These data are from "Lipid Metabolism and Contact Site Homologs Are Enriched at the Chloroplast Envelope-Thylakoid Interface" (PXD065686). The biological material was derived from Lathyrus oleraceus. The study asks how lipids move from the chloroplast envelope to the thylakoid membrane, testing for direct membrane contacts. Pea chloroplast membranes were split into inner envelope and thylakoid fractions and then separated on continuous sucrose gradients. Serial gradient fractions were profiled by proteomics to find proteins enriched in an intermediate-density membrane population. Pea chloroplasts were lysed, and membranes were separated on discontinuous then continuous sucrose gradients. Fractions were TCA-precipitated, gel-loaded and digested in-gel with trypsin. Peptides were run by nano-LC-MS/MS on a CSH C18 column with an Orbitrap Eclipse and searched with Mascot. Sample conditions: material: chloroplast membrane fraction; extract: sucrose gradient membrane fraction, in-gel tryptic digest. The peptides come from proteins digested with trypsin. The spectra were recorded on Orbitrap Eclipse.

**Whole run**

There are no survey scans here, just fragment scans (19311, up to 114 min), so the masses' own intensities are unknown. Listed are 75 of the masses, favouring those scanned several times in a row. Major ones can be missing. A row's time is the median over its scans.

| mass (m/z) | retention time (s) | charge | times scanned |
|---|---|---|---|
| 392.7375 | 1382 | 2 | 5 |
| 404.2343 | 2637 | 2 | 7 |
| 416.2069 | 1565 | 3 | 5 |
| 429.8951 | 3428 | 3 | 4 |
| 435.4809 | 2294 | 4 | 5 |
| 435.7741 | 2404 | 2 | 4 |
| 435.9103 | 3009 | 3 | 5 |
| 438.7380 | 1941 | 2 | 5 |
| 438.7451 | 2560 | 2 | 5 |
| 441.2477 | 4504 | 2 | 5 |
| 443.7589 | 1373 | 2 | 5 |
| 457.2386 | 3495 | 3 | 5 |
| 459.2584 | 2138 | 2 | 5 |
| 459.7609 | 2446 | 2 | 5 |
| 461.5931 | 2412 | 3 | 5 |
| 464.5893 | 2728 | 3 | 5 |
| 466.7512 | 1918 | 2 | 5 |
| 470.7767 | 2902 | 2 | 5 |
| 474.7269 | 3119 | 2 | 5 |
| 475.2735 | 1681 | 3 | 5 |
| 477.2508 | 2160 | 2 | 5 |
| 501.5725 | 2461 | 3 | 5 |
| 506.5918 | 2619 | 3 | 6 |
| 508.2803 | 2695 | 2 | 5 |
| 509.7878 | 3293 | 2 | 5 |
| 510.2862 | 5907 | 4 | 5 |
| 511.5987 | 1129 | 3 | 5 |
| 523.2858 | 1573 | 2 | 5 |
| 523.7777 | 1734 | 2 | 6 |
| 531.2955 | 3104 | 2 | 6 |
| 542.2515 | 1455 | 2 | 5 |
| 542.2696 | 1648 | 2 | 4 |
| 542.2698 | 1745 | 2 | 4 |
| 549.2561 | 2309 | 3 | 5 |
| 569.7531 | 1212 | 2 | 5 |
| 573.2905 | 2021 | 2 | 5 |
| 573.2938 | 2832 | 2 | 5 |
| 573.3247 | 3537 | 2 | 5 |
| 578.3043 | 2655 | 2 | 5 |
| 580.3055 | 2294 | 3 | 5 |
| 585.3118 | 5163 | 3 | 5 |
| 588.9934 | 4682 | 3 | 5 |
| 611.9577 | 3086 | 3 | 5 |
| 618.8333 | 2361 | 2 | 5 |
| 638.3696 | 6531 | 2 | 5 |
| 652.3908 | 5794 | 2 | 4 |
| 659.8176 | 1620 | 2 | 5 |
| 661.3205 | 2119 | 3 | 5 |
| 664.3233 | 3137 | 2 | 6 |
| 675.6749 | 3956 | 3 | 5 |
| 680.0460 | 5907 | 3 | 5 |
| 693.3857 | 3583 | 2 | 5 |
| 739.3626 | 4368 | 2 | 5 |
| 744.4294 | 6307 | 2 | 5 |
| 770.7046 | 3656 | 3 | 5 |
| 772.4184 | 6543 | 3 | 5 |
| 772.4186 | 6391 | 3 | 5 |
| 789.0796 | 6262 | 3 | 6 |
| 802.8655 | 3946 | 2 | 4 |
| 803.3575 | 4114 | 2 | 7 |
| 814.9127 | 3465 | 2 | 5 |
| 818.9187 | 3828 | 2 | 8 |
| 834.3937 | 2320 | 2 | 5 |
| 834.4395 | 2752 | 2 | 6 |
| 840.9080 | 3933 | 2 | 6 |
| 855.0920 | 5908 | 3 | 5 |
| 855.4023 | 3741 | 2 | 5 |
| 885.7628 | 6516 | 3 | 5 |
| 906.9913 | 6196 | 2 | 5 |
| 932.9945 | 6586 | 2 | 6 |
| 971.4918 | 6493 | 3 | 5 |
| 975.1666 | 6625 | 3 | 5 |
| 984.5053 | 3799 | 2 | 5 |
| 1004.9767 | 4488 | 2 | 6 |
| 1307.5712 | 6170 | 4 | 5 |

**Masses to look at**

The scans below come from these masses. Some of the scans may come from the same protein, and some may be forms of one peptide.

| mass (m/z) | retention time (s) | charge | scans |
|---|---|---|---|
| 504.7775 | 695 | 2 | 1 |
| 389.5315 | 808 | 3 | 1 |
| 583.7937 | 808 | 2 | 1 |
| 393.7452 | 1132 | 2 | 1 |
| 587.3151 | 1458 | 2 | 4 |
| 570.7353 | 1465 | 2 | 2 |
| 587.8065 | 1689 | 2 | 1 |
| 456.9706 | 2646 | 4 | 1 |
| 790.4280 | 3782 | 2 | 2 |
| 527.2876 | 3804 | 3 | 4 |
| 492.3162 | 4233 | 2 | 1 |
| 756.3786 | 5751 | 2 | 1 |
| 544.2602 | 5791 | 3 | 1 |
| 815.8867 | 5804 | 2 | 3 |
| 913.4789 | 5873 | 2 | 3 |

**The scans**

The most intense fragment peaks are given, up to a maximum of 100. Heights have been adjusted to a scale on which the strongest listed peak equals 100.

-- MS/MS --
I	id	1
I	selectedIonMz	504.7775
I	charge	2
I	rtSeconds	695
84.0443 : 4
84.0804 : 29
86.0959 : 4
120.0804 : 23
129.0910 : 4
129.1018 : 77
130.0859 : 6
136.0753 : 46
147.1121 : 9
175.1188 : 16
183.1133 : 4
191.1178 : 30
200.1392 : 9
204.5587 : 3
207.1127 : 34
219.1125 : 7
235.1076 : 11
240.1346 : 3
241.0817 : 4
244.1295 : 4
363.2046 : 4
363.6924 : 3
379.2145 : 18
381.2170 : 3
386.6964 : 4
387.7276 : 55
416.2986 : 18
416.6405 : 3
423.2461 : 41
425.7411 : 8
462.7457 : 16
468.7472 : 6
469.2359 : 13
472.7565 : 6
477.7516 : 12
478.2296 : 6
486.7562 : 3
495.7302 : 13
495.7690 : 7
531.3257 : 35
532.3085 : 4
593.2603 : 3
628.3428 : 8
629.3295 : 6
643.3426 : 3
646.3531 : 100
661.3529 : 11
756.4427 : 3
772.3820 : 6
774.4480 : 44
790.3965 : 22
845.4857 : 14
Top hit: YAKN(deam)DKLR
Certainty: 99%
Peak identities: 175.12 is y1, 416.30 is y3, 531.33 is y4, 646.35 is y5, 774.45 is y6, 387.73 is y6(2+), 845.49 is y7, 423.25 is y7(2+), 235.11 is b2, 363.20 is b3, 478.23 is b4, 593.26 is b5, 628.34 is y5-H2O, 629.33 is y5-NH3, 756.44 is y6-H2O, 379.21 is y6-NH3(2+), 207.11 is a2, 495.77 is prec-H2O(2+), 200.14 is int(AK), 244.13 is int(KN(deam)), 84.08 is immonium K-NH3, 86.10 is immonium L/I, 136.08 is immonium Y

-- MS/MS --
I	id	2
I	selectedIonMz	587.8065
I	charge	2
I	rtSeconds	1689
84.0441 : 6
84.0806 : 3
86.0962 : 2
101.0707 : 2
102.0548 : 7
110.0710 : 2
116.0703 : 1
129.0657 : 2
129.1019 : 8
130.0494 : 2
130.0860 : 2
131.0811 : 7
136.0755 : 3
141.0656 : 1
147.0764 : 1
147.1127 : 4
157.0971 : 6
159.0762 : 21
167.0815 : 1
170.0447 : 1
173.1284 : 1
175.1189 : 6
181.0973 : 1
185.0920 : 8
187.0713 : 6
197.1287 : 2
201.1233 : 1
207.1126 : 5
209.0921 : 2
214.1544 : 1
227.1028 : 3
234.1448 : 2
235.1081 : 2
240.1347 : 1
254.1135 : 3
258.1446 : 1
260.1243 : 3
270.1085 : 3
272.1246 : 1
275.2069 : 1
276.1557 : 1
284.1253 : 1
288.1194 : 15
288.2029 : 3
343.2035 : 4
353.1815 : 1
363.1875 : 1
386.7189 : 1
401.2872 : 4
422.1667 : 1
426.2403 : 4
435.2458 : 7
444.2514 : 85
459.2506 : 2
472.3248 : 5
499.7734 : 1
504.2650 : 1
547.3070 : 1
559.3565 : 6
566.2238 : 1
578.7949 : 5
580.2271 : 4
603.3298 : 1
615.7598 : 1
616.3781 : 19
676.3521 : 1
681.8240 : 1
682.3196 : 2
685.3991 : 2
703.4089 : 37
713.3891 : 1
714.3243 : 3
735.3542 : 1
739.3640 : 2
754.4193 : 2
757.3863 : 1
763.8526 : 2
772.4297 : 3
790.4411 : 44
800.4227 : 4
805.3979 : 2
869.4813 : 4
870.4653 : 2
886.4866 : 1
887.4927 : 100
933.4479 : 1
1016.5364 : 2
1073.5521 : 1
Top hit: TGQ(deam)PSSGSALIR
Certainty: 99%
Peak identities: 175.12 is y1, 288.20 is y2, 401.29 is y3, 472.32 is y4, 559.36 is y5, 616.38 is y6, 703.41 is y7, 790.44 is y8, 887.49 is y9, 444.25 is y9(2+), 1016.54 is y10, 1073.55 is y11, 159.08 is b2, 288.12 is b3, 685.40 is y7-H2O, 343.20 is y7-H2O(2+), 772.43 is y8-H2O, 386.72 is y8-H2O(2+), 869.48 is y9-H2O, 870.47 is y9-NH3, 435.25 is y9-H2O(2+), 141.07 is b2-H2O, 270.11 is b3-H2O, 131.08 is a2, 260.12 is a3, 157.10 is int(PS-CO), 167.08 is int(PS-H2O), 185.09 is int(PS), 187.07 is int(GQ(deam)), 227.10 is int(Q(deam)P), 254.11 is int(PSS-H2O), 272.12 is int(PSS), 284.13 is int(GQ(deam)P), 86.10 is immonium L/I

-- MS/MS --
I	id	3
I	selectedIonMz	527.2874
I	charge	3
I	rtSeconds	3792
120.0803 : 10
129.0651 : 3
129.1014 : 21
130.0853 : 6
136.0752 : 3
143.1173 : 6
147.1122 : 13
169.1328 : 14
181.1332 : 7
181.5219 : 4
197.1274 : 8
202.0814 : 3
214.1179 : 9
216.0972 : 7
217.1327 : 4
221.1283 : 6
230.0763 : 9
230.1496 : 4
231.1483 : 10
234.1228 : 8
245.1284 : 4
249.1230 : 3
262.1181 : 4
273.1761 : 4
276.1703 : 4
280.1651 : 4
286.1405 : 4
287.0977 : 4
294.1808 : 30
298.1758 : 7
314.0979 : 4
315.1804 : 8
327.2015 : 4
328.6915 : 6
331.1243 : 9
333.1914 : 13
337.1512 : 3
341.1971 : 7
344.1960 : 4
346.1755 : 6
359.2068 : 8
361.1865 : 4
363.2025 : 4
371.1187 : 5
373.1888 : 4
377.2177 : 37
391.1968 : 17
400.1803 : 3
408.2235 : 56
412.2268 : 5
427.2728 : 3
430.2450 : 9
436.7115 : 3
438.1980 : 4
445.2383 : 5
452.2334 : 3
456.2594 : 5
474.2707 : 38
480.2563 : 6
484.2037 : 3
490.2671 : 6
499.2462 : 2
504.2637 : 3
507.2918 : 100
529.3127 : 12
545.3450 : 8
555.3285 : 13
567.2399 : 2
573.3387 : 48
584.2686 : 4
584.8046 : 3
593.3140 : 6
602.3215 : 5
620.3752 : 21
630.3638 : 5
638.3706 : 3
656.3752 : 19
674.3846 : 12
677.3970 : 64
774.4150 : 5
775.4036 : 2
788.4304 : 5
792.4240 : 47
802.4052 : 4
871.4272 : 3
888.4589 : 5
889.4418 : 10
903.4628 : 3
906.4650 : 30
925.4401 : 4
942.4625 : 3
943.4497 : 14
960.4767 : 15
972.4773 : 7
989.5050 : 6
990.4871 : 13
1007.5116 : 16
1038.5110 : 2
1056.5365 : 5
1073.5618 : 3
Top hit: KTFPVTNDGLVNFK
Certainty: 99%
Peak identities: 147.11 is y1, 294.18 is y2, 408.22 is y3, 507.29 is y4, 620.38 is y5, 677.40 is y6, 792.42 is y7, 906.47 is y8, 1007.51 is y9, 504.26 is y9(2+), 602.32 is y11(2+), 230.15 is b2, 377.22 is b3, 474.27 is b4, 573.34 is b5, 674.38 is b6, 788.43 is b7, 903.46 is b8, 452.23 is b8(2+), 960.48 is b9, 1073.56 is b10, 129.10 is y1-H2O, 130.09 is y1-NH3, 276.17 is y2-H2O, 391.20 is y3-NH3, 490.27 is y4-NH3, 774.42 is y7-H2O, 775.40 is y7-NH3, 888.46 is y8-H2O, 889.44 is y8-NH3, 989.51 is y9-H2O, 990.49 is y9-NH3, 593.31 is y11-H2O(2+), 359.21 is b3-H2O, 456.26 is b4-H2O, 555.33 is b5-H2O, 656.38 is b6-H2O, 328.69 is b6-H2O(2+), 942.46 is b9-H2O, 943.45 is b9-NH3, 1056.54 is b10-NH3, 545.35 is a5, 169.13 is int(PV-CO), 197.13 is int(PV), 202.08 is int(ND-CO), 214.12 is int(VN), 216.10 is int(TN), 217.13 is int(FP-CO), 221.13 is int(TF-CO), 230.08 is int(ND), 234.12 is int(NF-CO), 245.13 is int(FP), 249.12 is int(TF), 262.12 is int(NF), 280.17 is int(PVT-H2O), 286.14 is int(DGL), 287.10 is int(NDG), 298.18 is int(PVT), 327.20 is int(LVN), 331.12 is int(TND), 344.20 is int(FPV), 346.18 is int(TFP), 361.19 is int(VNF), 400.18 is int(NDGL), 584.27 is int(PVTNDG), 120.08 is immonium F

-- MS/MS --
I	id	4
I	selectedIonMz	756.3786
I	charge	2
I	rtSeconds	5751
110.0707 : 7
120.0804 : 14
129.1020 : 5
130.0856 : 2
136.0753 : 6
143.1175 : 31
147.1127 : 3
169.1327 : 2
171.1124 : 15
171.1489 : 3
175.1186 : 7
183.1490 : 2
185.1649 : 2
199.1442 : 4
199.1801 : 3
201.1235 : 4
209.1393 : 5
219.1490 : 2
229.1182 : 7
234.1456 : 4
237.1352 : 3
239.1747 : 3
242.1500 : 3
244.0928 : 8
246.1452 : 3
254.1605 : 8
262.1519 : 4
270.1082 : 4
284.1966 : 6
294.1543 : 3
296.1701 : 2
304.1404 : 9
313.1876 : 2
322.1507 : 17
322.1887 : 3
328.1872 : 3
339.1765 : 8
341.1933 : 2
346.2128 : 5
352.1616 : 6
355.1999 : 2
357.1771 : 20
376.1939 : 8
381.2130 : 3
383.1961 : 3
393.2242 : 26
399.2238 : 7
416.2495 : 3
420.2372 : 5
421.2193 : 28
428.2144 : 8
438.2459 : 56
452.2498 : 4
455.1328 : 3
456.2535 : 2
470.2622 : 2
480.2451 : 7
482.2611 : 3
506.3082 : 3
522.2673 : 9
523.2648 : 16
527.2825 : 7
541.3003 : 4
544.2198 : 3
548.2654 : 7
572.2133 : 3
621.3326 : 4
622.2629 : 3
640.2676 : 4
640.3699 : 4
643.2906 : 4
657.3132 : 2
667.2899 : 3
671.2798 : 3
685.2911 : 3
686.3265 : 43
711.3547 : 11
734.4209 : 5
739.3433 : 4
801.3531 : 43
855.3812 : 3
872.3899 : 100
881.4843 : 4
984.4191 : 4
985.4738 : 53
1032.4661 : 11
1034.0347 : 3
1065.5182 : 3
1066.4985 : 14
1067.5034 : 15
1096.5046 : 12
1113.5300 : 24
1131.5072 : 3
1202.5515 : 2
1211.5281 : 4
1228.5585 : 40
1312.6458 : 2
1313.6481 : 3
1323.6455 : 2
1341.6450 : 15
Top hit: AVLDQLADYFNSR
Certainty: 99%
Peak identities: 175.12 is y1, 262.15 is y2, 376.19 is y3, 523.26 is y4, 686.33 is y5, 801.35 is y6, 872.39 is y7, 985.47 is y8, 1113.53 is y9, 1228.56 is y10, 1341.65 is y11, 171.11 is b2, 284.20 is b3, 399.22 is b4, 527.28 is b5, 640.37 is b6, 1096.50 is y9-NH3, 548.27 is y9-H2O(2+), 1211.53 is y10-NH3, 381.21 is b4-H2O, 143.12 is a2, 201.12 is int(LD-CO), 229.12 is int(LD), 242.15 is int(QL), 244.09 is int(DQ), 313.19 is int(QLA), 328.19 is int(VLD), 357.18 is int(LDQ), 428.21 is int(DQLA), 470.26 is int(LDQL), 120.08 is immonium F, 136.08 is immonium Y

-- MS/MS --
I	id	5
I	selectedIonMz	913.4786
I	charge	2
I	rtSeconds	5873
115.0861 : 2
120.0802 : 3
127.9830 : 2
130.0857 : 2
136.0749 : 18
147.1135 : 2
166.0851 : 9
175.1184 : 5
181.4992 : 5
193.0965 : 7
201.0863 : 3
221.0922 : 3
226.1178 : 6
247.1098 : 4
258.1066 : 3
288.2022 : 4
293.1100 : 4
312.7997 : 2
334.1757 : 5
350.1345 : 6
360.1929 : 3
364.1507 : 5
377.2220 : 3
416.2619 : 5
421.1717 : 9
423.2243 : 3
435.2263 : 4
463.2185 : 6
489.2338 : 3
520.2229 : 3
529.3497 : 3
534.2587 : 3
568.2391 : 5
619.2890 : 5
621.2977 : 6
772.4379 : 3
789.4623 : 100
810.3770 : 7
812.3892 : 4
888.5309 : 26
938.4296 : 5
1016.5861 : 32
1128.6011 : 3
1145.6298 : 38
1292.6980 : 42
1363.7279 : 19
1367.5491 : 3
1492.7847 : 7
Top hit: IGYEAFEQVPYLQIR
Certainty: 99%
Peak identities: 175.12 is y1, 288.20 is y2, 416.26 is y3, 529.35 is y4, 789.46 is y6, 888.53 is y7, 1016.59 is y8, 1145.63 is y9, 1292.70 is y10, 1363.73 is y11, 1492.78 is y12, 334.18 is b3, 463.22 is b4, 534.26 is b5, 810.38 is b7, 938.43 is b8, 772.44 is y6-NH3, 1128.60 is y9-NH3, 435.23 is a4, 193.10 is int(GY-CO), 201.09 is int(EA), 221.09 is int(GY), 258.11 is int(EQ), 350.13 is int(GYE), 360.19 is int(VPY), 364.15 is int(YEA), 421.17 is int(GYEA), 120.08 is immonium F, 136.07 is immonium Y

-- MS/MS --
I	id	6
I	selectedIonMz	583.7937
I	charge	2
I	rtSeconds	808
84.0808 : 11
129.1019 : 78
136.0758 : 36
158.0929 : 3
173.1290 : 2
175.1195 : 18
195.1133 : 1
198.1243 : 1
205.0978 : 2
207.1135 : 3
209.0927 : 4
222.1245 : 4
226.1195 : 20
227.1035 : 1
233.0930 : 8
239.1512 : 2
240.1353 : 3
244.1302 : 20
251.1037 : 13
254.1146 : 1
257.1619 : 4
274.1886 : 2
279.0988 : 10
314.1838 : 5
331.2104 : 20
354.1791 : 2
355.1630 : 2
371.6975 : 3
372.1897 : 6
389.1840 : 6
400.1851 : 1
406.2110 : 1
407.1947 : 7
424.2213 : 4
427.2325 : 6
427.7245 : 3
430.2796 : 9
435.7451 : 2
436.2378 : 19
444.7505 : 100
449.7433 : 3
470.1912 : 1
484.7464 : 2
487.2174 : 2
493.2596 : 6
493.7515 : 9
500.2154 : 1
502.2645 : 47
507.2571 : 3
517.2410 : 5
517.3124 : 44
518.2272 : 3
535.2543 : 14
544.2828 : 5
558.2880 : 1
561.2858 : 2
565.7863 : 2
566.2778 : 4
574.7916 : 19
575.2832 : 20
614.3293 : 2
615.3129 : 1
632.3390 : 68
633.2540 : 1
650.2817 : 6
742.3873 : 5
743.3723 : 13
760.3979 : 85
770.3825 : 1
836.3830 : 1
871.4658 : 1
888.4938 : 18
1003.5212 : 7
Top hit: YDKQDSVGVR
Certainty: 99%
Peak identities: 175.12 is y1, 274.19 is y2, 331.21 is y3, 430.28 is y4, 517.31 is y5, 632.34 is y6, 760.40 is y7, 888.49 is y8, 444.75 is y8(2+), 1003.52 is y9, 502.26 is y9(2+), 279.10 is b2, 407.19 is b3, 535.25 is b4, 650.28 is b5, 836.38 is b7, 158.09 is y1-NH3, 257.16 is y2-NH3, 314.18 is y3-NH3, 614.33 is y6-H2O, 615.31 is y6-NH3, 742.39 is y7-H2O, 743.37 is y7-NH3, 371.70 is y7-H2O(2+), 372.19 is y7-NH3(2+), 871.47 is y8-NH3, 435.75 is y8-H2O(2+), 436.24 is y8-NH3(2+), 493.26 is y9-H2O(2+), 493.75 is y9-NH3(2+), 389.18 is b3-H2O, 517.24 is b4-H2O, 518.23 is b4-NH3, 633.25 is b5-NH3, 251.10 is a2, 507.26 is a4, 574.79 is prec-H2O(2+), 575.28 is prec-NH3(2+), 244.13 is int(DK), 487.22 is int(DKQD), 84.08 is immonium K-NH3, 136.08 is immonium Y

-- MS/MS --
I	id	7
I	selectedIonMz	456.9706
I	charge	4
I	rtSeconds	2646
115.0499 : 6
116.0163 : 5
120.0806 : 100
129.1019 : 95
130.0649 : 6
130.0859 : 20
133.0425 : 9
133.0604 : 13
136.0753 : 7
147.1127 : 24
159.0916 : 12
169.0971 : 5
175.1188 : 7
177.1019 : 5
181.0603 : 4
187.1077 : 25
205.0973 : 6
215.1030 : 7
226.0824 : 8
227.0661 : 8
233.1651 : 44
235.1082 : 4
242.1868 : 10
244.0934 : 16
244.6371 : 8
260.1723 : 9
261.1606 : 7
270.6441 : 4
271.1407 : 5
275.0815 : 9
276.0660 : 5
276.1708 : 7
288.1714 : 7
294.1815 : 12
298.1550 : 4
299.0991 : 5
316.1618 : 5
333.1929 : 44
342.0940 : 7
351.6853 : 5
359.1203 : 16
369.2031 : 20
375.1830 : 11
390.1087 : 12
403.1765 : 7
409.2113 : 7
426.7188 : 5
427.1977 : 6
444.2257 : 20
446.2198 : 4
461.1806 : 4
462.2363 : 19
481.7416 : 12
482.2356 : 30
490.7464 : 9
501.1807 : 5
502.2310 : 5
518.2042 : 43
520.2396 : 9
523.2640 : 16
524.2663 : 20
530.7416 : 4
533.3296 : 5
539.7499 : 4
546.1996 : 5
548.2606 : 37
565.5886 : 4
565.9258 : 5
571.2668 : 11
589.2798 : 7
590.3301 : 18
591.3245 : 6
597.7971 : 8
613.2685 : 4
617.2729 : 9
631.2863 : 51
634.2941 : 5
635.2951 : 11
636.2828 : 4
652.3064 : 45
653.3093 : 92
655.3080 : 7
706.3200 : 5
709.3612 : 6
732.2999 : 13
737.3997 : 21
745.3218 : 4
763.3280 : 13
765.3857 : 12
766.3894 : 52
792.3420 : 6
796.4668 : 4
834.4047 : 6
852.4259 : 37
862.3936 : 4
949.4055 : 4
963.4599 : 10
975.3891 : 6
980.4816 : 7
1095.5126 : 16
Top hit: IKGGC(cam)DVDQDFKEWK
Certainty: 99%
Peak identities: 147.11 is y1, 333.19 is y2, 462.24 is y3, 590.33 is y4, 737.40 is y5, 369.20 is y5(2+), 852.43 is y6, 426.72 is y6(2+), 980.48 is y7, 490.75 is y7(2+), 1095.51 is y8, 548.26 is y8(2+), 597.80 is y9(2+), 655.31 is y10(2+), 792.34 is y13(2+), 571.27 is y14(3+), 242.19 is b2, 631.29 is b6, 129.10 is y1-H2O, 130.09 is y1-NH3, 444.23 is y3-H2O, 963.46 is y7-NH3, 481.74 is y7-H2O(2+), 482.24 is y7-NH3(2+), 539.75 is y8-NH3(2+), 589.28 is y9-NH3(2+), 115.05 is int(GG), 187.11 is int(DV-CO), 215.10 is int(DV), 244.09 is int(DQ), 275.08 is int(GGC(cam)), 276.07 is int(C(cam)D), 276.17 is int(FK), 359.12 is int(DQD), 390.11 is int(GGC(cam)D), 403.18 is int(KGGC(cam)), 520.24 is int(DFKE), 120.08 is immonium F, 133.04 is immonium C(cam), 159.09 is immonium W

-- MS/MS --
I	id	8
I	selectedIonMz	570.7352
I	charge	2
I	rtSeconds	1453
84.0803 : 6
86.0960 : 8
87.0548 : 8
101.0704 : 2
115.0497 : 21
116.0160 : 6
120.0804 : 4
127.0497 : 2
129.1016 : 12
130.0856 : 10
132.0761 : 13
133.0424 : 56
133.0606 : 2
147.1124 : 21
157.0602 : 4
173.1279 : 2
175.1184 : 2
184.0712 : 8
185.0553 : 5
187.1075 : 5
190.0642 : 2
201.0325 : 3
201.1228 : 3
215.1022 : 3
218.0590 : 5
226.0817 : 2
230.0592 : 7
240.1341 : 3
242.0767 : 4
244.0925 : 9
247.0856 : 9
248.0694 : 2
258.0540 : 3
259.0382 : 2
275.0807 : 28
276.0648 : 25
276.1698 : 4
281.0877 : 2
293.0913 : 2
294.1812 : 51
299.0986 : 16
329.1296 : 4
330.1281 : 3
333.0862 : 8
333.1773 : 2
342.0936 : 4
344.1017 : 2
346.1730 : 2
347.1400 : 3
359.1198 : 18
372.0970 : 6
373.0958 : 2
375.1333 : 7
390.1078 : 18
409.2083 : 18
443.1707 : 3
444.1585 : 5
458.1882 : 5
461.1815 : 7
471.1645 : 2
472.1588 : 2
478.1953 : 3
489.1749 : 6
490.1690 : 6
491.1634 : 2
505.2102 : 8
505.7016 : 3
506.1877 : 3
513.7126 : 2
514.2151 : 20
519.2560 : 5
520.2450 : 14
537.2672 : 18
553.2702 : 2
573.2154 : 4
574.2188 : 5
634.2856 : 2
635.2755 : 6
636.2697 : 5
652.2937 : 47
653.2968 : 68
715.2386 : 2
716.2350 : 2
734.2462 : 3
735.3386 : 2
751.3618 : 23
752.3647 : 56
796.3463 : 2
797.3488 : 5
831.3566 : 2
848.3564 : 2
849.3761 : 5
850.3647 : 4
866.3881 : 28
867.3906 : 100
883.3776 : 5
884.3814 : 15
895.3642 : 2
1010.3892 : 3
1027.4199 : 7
Top hit: GGC(cam)DVDQDFK
Certainty: 99%
Peak identities: 147.11 is y1, 294.18 is y2, 409.21 is y3, 537.27 is y4, 652.29 is y5, 751.36 is y6, 866.39 is y7, 513.71 is y8(2+), 115.05 is b2, 275.08 is b3, 390.11 is b4, 489.17 is b5, 129.10 is y1-H2O, 130.09 is y1-NH3, 276.17 is y2-H2O, 519.26 is y4-H2O, 520.25 is y4-NH3, 634.29 is y5-H2O, 372.10 is b4-H2O, 471.16 is b5-H2O, 715.24 is b7-NH3, 87.05 is a2, 247.09 is a3, 461.18 is a5, 330.13 is int(DVD), 333.09 is int(GC(cam)D), 359.12 is int(DQD), 375.13 is int(C(cam)DV), 458.19 is int(DVDQ), 506.19 is int(DQDF), 84.08 is immonium K-NH3, 101.07 is immonium Q, 120.08 is immonium F, 133.04 is immonium C(cam)

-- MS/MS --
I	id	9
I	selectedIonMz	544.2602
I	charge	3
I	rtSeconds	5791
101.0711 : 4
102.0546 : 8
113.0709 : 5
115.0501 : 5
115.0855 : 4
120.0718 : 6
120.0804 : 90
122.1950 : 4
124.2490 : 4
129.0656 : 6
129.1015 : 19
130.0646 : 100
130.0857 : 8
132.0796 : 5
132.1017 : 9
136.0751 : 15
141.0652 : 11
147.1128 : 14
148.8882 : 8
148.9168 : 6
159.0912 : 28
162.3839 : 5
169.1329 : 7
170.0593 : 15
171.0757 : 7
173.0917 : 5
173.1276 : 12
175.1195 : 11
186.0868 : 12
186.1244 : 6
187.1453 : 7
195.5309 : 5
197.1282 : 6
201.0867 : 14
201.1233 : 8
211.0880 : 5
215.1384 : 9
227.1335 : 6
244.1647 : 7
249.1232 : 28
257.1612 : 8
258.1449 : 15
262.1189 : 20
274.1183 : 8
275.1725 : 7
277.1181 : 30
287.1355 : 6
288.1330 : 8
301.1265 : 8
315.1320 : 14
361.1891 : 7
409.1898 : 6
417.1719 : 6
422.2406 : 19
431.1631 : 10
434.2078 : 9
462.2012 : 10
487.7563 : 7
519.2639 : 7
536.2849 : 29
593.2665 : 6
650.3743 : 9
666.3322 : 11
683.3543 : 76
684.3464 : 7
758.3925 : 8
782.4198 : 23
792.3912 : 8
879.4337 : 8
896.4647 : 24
Top hit: GGAEFSWNVFNFQK
Certainty: 99%
Peak identities: 147.11 is y1, 275.17 is y2, 422.24 is y3, 536.28 is y4, 683.35 is y5, 782.42 is y6, 896.46 is y7, 115.05 is b2, 186.09 is b3, 315.13 is b4, 462.20 is b5, 129.10 is y1-H2O, 130.09 is y1-NH3, 257.16 is y2-H2O, 258.14 is y2-NH3, 519.26 is y4-NH3, 666.33 is y5-NH3, 879.43 is y7-NH3, 287.14 is a4, 434.21 is a5, 129.07 is int(GA), 173.09 is int(AE-CO), 201.09 is int(AE), 249.12 is int(EF-CO), 262.12 is int(FN), 274.12 is int(SW), 277.12 is int(EF), 361.19 is int(NVF), 409.19 is int(FNF), 101.07 is immonium Q, 102.05 is immonium E, 120.08 is immonium F, 159.09 is immonium W

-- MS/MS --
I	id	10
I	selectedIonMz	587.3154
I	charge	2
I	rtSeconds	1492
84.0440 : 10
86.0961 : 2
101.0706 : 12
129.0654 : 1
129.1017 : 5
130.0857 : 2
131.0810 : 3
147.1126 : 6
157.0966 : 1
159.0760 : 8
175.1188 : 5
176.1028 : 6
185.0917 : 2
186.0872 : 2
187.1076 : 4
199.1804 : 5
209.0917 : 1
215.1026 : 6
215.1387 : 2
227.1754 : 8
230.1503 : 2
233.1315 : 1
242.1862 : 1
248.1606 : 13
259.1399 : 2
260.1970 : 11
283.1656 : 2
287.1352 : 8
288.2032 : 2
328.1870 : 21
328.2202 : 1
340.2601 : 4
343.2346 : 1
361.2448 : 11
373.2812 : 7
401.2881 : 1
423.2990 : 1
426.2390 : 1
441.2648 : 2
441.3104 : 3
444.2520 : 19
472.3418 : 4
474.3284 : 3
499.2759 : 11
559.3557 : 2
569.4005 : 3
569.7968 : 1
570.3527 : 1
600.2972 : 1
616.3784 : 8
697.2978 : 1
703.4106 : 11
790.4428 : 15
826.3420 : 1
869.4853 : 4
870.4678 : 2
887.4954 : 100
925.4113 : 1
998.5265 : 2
Relative to scan 2, this peptide measures about 0.98 Da lighter. Recurring here: scan 2's y2, y3, y5, y6, y7, y8, y9 and y9(2+). Moved by the same mass: that scan's b3 to 287.14.
Top hit: TGQPSSGSALIR
Certainty: 99%
Peak identities: 175.12 is y1, 288.20 is y2, 401.29 is y3, 559.36 is y5, 616.38 is y6, 703.41 is y7, 790.44 is y8, 887.50 is y9, 444.25 is y9(2+), 159.08 is b2, 287.14 is b3, 869.49 is y9-H2O, 870.47 is y9-NH3, 998.53 is y10-NH3, 499.28 is y10-H2O(2+), 131.08 is a2, 259.14 is a3, 157.10 is int(PS-CO), 185.09 is int(PS), 186.09 is int(GQ), 199.18 is int(LI-CO), 227.18 is int(LI), 84.04 is immonium Q-NH3, 86.10 is immonium L/I, 101.07 is immonium Q

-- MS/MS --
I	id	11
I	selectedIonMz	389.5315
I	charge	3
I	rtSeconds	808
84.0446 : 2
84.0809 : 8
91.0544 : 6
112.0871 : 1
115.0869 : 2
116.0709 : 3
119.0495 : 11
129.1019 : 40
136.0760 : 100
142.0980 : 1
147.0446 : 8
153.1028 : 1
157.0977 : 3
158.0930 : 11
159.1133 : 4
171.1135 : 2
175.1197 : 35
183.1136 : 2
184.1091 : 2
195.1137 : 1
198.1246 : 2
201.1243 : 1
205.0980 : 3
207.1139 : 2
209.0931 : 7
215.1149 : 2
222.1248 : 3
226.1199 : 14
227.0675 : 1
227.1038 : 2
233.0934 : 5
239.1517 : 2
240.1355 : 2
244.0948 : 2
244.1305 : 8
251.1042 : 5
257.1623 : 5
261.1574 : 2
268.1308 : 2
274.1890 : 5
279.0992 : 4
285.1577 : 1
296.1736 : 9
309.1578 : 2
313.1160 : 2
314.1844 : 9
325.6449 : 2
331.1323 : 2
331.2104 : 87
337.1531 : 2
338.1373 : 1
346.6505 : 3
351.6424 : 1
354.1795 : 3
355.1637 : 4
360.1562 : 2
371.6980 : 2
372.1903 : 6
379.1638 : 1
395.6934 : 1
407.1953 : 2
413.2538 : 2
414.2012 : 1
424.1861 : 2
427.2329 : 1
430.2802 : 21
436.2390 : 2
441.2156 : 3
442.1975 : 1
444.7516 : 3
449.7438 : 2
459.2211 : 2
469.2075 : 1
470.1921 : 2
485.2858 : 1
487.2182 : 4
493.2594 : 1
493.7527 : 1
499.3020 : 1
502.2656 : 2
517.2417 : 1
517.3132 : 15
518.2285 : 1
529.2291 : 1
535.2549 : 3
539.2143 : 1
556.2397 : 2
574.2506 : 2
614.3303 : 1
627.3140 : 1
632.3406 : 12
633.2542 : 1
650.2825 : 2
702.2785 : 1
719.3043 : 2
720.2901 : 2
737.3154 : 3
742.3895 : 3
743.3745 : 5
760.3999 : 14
Same neutral mass as scan 6, at another charge and at about the same time. The peaks in common include that scan's y2, y3, y4, y5, y6, y7, y8(2+) and y9(2+).
Top hit: YDKQDSVGVR
Certainty: 99%
Peak identities: 175.12 is y1, 274.19 is y2, 331.21 is y3, 430.28 is y4, 517.31 is y5, 632.34 is y6, 760.40 is y7, 444.75 is y8(2+), 502.27 is y9(2+), 279.10 is b2, 407.20 is b3, 535.25 is b4, 268.13 is b4(2+), 650.28 is b5, 325.64 is b5(2+), 737.32 is b6, 158.09 is y1-NH3, 257.16 is y2-NH3, 314.18 is y3-NH3, 413.25 is y4-NH3, 499.30 is y5-H2O, 614.33 is y6-H2O, 742.39 is y7-H2O, 743.37 is y7-NH3, 371.70 is y7-H2O(2+), 372.19 is y7-NH3(2+), 436.24 is y8-NH3(2+), 493.26 is y9-H2O(2+), 493.75 is y9-NH3(2+), 517.24 is b4-H2O, 518.23 is b4-NH3, 633.25 is b5-NH3, 719.30 is b6-H2O, 720.29 is b6-NH3, 360.16 is b6-H2O(2+), 251.10 is a2, 129.10 is int(VG-CO), 157.10 is int(VG), 244.09 is int(QD), 244.13 is int(DK), 459.22 is int(KQDS), 487.22 is int(DKQD), 84.04 is immonium Q-NH3, 84.08 is immonium K-NH3, 112.09 is immonium R-NH3, 136.08 is immonium Y

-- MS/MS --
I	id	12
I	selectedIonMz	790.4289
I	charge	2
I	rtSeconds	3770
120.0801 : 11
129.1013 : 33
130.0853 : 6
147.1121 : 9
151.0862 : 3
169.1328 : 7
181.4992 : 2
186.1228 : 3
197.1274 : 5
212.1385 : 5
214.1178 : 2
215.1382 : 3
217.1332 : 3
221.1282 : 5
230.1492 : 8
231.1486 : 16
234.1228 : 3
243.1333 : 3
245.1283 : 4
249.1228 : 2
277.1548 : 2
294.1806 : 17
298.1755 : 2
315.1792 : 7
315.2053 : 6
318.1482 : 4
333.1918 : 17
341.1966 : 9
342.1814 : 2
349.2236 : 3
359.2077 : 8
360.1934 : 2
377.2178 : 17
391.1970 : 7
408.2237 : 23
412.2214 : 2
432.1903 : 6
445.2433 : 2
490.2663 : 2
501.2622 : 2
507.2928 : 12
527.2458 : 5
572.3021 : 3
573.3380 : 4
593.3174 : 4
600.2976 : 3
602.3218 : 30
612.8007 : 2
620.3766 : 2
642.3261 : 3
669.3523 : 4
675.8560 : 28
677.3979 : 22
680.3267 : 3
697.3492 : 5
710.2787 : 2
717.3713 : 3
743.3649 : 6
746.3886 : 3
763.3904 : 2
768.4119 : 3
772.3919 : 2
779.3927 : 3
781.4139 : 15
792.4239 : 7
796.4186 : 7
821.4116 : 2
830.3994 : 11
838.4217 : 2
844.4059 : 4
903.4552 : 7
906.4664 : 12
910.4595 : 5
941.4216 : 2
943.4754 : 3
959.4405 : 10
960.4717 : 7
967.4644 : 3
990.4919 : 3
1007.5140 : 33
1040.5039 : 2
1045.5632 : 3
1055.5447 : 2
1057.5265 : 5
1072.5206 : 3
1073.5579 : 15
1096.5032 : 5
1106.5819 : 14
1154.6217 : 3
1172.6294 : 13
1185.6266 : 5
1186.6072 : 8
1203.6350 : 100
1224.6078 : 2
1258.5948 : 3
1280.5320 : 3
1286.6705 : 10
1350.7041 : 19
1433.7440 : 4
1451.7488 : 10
The same neutral mass as scan 3, at another charge and at about the same time. The peaks in common include scan 3's y3, y4, y5, y6, y7, y8, y9 and y11(2+).
Top hit: KTFPVTNDGLVNFK
Certainty: 99%
Peak identities: 147.11 is y1, 294.18 is y2, 408.22 is y3, 507.29 is y4, 620.38 is y5, 677.40 is y6, 792.42 is y7, 906.47 is y8, 1007.51 is y9, 1106.58 is y10, 1203.64 is y11, 602.32 is y11(2+), 1350.70 is y12, 675.86 is y12(2+), 1451.75 is y13, 230.15 is b2, 377.22 is b3, 573.34 is b5, 903.46 is b8, 960.47 is b9, 1073.56 is b10, 1172.63 is b11, 1286.67 is b12, 1433.74 is b13, 717.37 is b13(2+), 129.10 is y1-H2O, 130.09 is y1-NH3, 277.15 is y2-NH3, 391.20 is y3-NH3, 490.27 is y4-NH3, 990.49 is y9-NH3, 1185.63 is y11-H2O, 1186.61 is y11-NH3, 593.32 is y11-H2O(2+), 212.14 is b2-H2O, 359.21 is b3-H2O, 360.19 is b3-NH3, 1055.54 is b10-H2O, 1154.62 is b11-H2O, 349.22 is a3, 1045.56 is a10, 781.41 is prec-H2O(2+), 169.13 is int(PV-CO), 186.12 is int(VN-CO), 197.13 is int(PV), 214.12 is int(VN), 217.13 is int(FP-CO), 221.13 is int(TF-CO), 245.13 is int(FP), 249.12 is int(TF), 298.18 is int(PVT), 412.22 is int(PVTN), 445.24 is int(TFPV), 527.25 is int(PVTND), 120.08 is immonium F

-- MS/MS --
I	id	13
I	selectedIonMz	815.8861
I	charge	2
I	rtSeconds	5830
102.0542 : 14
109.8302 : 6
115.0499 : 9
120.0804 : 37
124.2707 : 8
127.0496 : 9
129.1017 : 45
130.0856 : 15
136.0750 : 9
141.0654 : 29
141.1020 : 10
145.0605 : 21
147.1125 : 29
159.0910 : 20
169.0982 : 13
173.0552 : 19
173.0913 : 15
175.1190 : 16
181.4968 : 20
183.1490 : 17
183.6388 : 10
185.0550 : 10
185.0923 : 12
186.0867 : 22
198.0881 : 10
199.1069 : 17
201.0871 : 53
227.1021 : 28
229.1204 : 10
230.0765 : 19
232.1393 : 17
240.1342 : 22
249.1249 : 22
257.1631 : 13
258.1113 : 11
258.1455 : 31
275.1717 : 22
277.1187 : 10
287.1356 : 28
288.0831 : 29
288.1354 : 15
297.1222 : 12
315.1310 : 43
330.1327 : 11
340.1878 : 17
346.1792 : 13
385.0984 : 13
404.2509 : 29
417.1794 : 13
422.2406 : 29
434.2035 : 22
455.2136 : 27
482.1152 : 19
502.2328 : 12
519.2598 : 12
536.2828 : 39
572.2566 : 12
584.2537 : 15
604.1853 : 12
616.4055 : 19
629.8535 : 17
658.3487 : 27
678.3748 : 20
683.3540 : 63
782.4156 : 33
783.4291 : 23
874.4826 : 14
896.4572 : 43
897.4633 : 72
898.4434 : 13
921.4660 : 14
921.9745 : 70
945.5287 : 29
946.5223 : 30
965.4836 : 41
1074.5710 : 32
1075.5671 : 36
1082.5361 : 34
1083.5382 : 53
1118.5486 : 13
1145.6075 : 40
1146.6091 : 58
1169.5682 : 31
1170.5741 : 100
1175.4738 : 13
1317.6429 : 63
The same neutral mass as scan 9, in a different charge state. Shared peaks include scan 9's b4, y1, y2, y3, y4, y5, y6 and y7.
Top hit: GGAEFSWNVFNFQK
Certainty: 99%
Peak identities: 147.11 is y1, 275.17 is y2, 422.24 is y3, 536.28 is y4, 683.35 is y5, 782.42 is y6, 896.46 is y7, 1082.54 is y8, 1169.57 is y9, 115.05 is b2, 186.09 is b3, 315.13 is b4, 129.10 is y1-H2O, 130.09 is y1-NH3, 258.15 is y2-NH3, 519.26 is y4-NH3, 297.12 is b4-H2O, 287.14 is a4, 102.05 is immonium E, 120.08 is immonium F, 159.09 is immonium W

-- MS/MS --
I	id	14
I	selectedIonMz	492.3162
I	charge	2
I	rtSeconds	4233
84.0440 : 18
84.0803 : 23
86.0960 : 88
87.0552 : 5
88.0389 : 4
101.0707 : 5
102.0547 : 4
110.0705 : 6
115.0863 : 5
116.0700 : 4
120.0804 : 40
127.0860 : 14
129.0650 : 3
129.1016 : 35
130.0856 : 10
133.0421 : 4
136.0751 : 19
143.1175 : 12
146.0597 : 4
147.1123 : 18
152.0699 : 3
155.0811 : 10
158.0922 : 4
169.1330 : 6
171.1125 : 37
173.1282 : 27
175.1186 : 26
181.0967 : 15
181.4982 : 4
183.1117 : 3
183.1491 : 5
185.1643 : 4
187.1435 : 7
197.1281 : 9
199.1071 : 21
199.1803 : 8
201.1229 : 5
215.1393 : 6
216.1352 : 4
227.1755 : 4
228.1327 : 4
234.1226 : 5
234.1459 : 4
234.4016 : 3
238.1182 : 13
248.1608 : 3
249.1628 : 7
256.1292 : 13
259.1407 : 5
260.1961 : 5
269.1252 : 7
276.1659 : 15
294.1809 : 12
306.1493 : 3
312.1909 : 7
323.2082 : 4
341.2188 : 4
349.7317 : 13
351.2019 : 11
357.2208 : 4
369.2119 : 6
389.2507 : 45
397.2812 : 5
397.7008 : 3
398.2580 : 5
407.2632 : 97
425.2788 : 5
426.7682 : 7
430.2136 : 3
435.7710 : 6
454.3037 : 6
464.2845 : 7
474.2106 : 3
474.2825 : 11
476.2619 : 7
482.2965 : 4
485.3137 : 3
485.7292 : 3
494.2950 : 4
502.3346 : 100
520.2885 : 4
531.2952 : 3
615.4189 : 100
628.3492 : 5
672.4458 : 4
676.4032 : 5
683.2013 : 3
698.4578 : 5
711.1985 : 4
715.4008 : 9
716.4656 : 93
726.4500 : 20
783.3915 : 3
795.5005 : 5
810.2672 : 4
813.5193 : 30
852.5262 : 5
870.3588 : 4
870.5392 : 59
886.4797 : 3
Top hit: LGPTLLLTR
Certainty: 99%
Peak identities: 175.12 is y1, 276.17 is y2, 389.25 is y3, 502.33 is y4, 615.42 is y5, 716.47 is y6, 813.52 is y7, 407.26 is y7(2+), 870.54 is y8, 435.77 is y8(2+), 171.11 is b2, 369.21 is b4, 482.30 is b5, 158.09 is y1-NH3, 259.14 is y2-NH3, 698.46 is y6-H2O, 349.73 is y6-H2O(2+), 795.50 is y7-H2O, 398.26 is y7-H2O(2+), 852.53 is y8-H2O, 426.77 is y8-H2O(2+), 351.20 is b4-H2O, 464.28 is b5-H2O, 143.12 is a2, 341.22 is a4, 454.30 is a5, 127.09 is int(GP-CO), 155.08 is int(GP), 181.10 is int(PT-H2O), 187.14 is int(TL-CO), 197.13 is int(TL-H2O), 199.11 is int(PT), 199.18 is int(LL-CO), 215.14 is int(TL), 227.18 is int(LL), 238.12 is int(GPT-H2O), 256.13 is int(GPT), 294.18 is int(PTL-H2O), 312.19 is int(PTL), 86.10 is immonium L/I

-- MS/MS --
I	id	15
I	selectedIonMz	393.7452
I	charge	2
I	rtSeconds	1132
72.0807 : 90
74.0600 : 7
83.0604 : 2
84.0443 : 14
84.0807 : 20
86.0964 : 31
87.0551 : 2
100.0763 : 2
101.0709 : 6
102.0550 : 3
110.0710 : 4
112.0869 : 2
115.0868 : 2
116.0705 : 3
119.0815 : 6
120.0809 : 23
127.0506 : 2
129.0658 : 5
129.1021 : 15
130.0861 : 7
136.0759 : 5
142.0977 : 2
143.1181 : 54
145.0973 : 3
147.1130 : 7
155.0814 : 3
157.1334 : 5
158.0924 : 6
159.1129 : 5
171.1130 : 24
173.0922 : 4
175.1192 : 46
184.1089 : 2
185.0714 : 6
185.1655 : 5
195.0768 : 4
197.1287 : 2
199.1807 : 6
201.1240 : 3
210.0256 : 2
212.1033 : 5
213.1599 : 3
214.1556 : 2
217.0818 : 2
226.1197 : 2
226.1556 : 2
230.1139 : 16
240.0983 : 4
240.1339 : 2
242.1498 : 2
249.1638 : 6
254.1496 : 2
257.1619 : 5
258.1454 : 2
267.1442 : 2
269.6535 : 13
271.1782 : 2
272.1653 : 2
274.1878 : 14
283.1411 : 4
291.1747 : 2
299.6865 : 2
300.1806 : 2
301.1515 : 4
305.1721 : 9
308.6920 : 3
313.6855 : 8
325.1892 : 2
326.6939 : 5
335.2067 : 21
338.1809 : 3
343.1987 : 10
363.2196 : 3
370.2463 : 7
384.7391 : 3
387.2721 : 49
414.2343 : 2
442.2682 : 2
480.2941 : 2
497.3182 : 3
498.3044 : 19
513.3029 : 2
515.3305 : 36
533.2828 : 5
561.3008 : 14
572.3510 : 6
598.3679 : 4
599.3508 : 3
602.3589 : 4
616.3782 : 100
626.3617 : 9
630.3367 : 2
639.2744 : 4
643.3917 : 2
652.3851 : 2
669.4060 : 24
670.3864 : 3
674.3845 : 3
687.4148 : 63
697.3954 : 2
Top hit: VATQLVR
Certainty: 99%
Peak identities: 175.12 is y1, 274.19 is y2, 387.27 is y3, 515.33 is y4, 616.38 is y5, 308.69 is y5(2+), 687.41 is y6, 171.11 is b2, 513.30 is b5, 158.09 is y1-NH3, 257.16 is y2-NH3, 370.25 is y3-NH3, 497.32 is y4-H2O, 498.30 is y4-NH3, 598.37 is y5-H2O, 599.35 is y5-NH3, 299.69 is y5-H2O(2+), 300.18 is y5-NH3(2+), 669.41 is y6-H2O, 670.39 is y6-NH3, 335.21 is y6-H2O(2+), 254.15 is b3-H2O, 143.12 is a2, 384.74 is prec-H2O(2+), 145.10 is int(AT-CO), 155.08 is int(AT-H2O), 173.09 is int(AT), 185.17 is int(LV-CO), 212.10 is int(TQ-H2O), 213.16 is int(LV), 214.16 is int(QL-CO), 230.11 is int(TQ), 242.15 is int(QL), 283.14 is int(ATQ-H2O), 301.15 is int(ATQ), 325.19 is int(TQL-H2O), 343.20 is int(TQL), 414.23 is int(ATQL), 442.27 is int(TQLV), 72.08 is immonium V, 74.06 is immonium T, 84.04 is immonium Q-NH3, 86.10 is immonium L/I, 101.07 is immonium Q, 112.09 is immonium R-NH3

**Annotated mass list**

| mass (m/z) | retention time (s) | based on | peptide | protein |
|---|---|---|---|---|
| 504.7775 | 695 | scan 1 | YAKN(deam)DKLR | OEP21 |
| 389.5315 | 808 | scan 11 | YDKQDSVGVR | OEP21 |
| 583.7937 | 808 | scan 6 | YDKQDSVGVR | OEP21 |
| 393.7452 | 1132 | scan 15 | VATQLVR | Rubisco LSMT substrate-binding domain-containing protein (A0A9D5BH28) |
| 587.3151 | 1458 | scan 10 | TGQPSSGSALIR | OEP21 |
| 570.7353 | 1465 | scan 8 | GGC(cam)DVDQDFK | OEP21 |
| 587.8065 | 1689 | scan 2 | TGQ(deam)PSSGSALIR | OEP21 |
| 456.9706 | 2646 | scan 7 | IKGGC(cam)DVDQDFKEWK | OEP21 |
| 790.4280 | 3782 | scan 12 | KTFPVTNDGLVNFK | OEP21 |
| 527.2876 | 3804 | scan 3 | KTFPVTNDGLVNFK | OEP21 |
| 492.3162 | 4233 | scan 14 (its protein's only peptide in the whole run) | LGPTLLLTR | Outer envelope protein 39 (A0A9D4X3U8) (rests on one peptide) |
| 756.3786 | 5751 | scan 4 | AVLDQLADYFNSR | Rubisco LSMT substrate-binding domain-containing protein (A0A9D5BH28) |
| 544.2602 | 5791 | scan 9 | GGAEFSWNVFNFQK | OEP21 |
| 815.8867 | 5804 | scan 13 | GGAEFSWNVFNFQK | OEP21 |
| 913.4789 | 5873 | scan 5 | IGYEAFEQVPYLQIR | OEP21 |

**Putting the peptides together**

- Scans 1, 2, 3, 5, 6, 7, 8, 9, 10, 11, 12 and 13: 8 peptides of Outer envelope pore protein 21, chloroplastic (OEP21, Q9SM57). These scans cover residues 40-51, 67-84, 91-119, 122-135 and 143-157 of its 177 residues.
- Scans 4 and 15: 2 peptides of Rubisco LSMT substrate-binding domain-containing protein (KIW84_012179, A0A9D5BH28). These scans cover residues 418-430 and 456-462 of its 499 residues.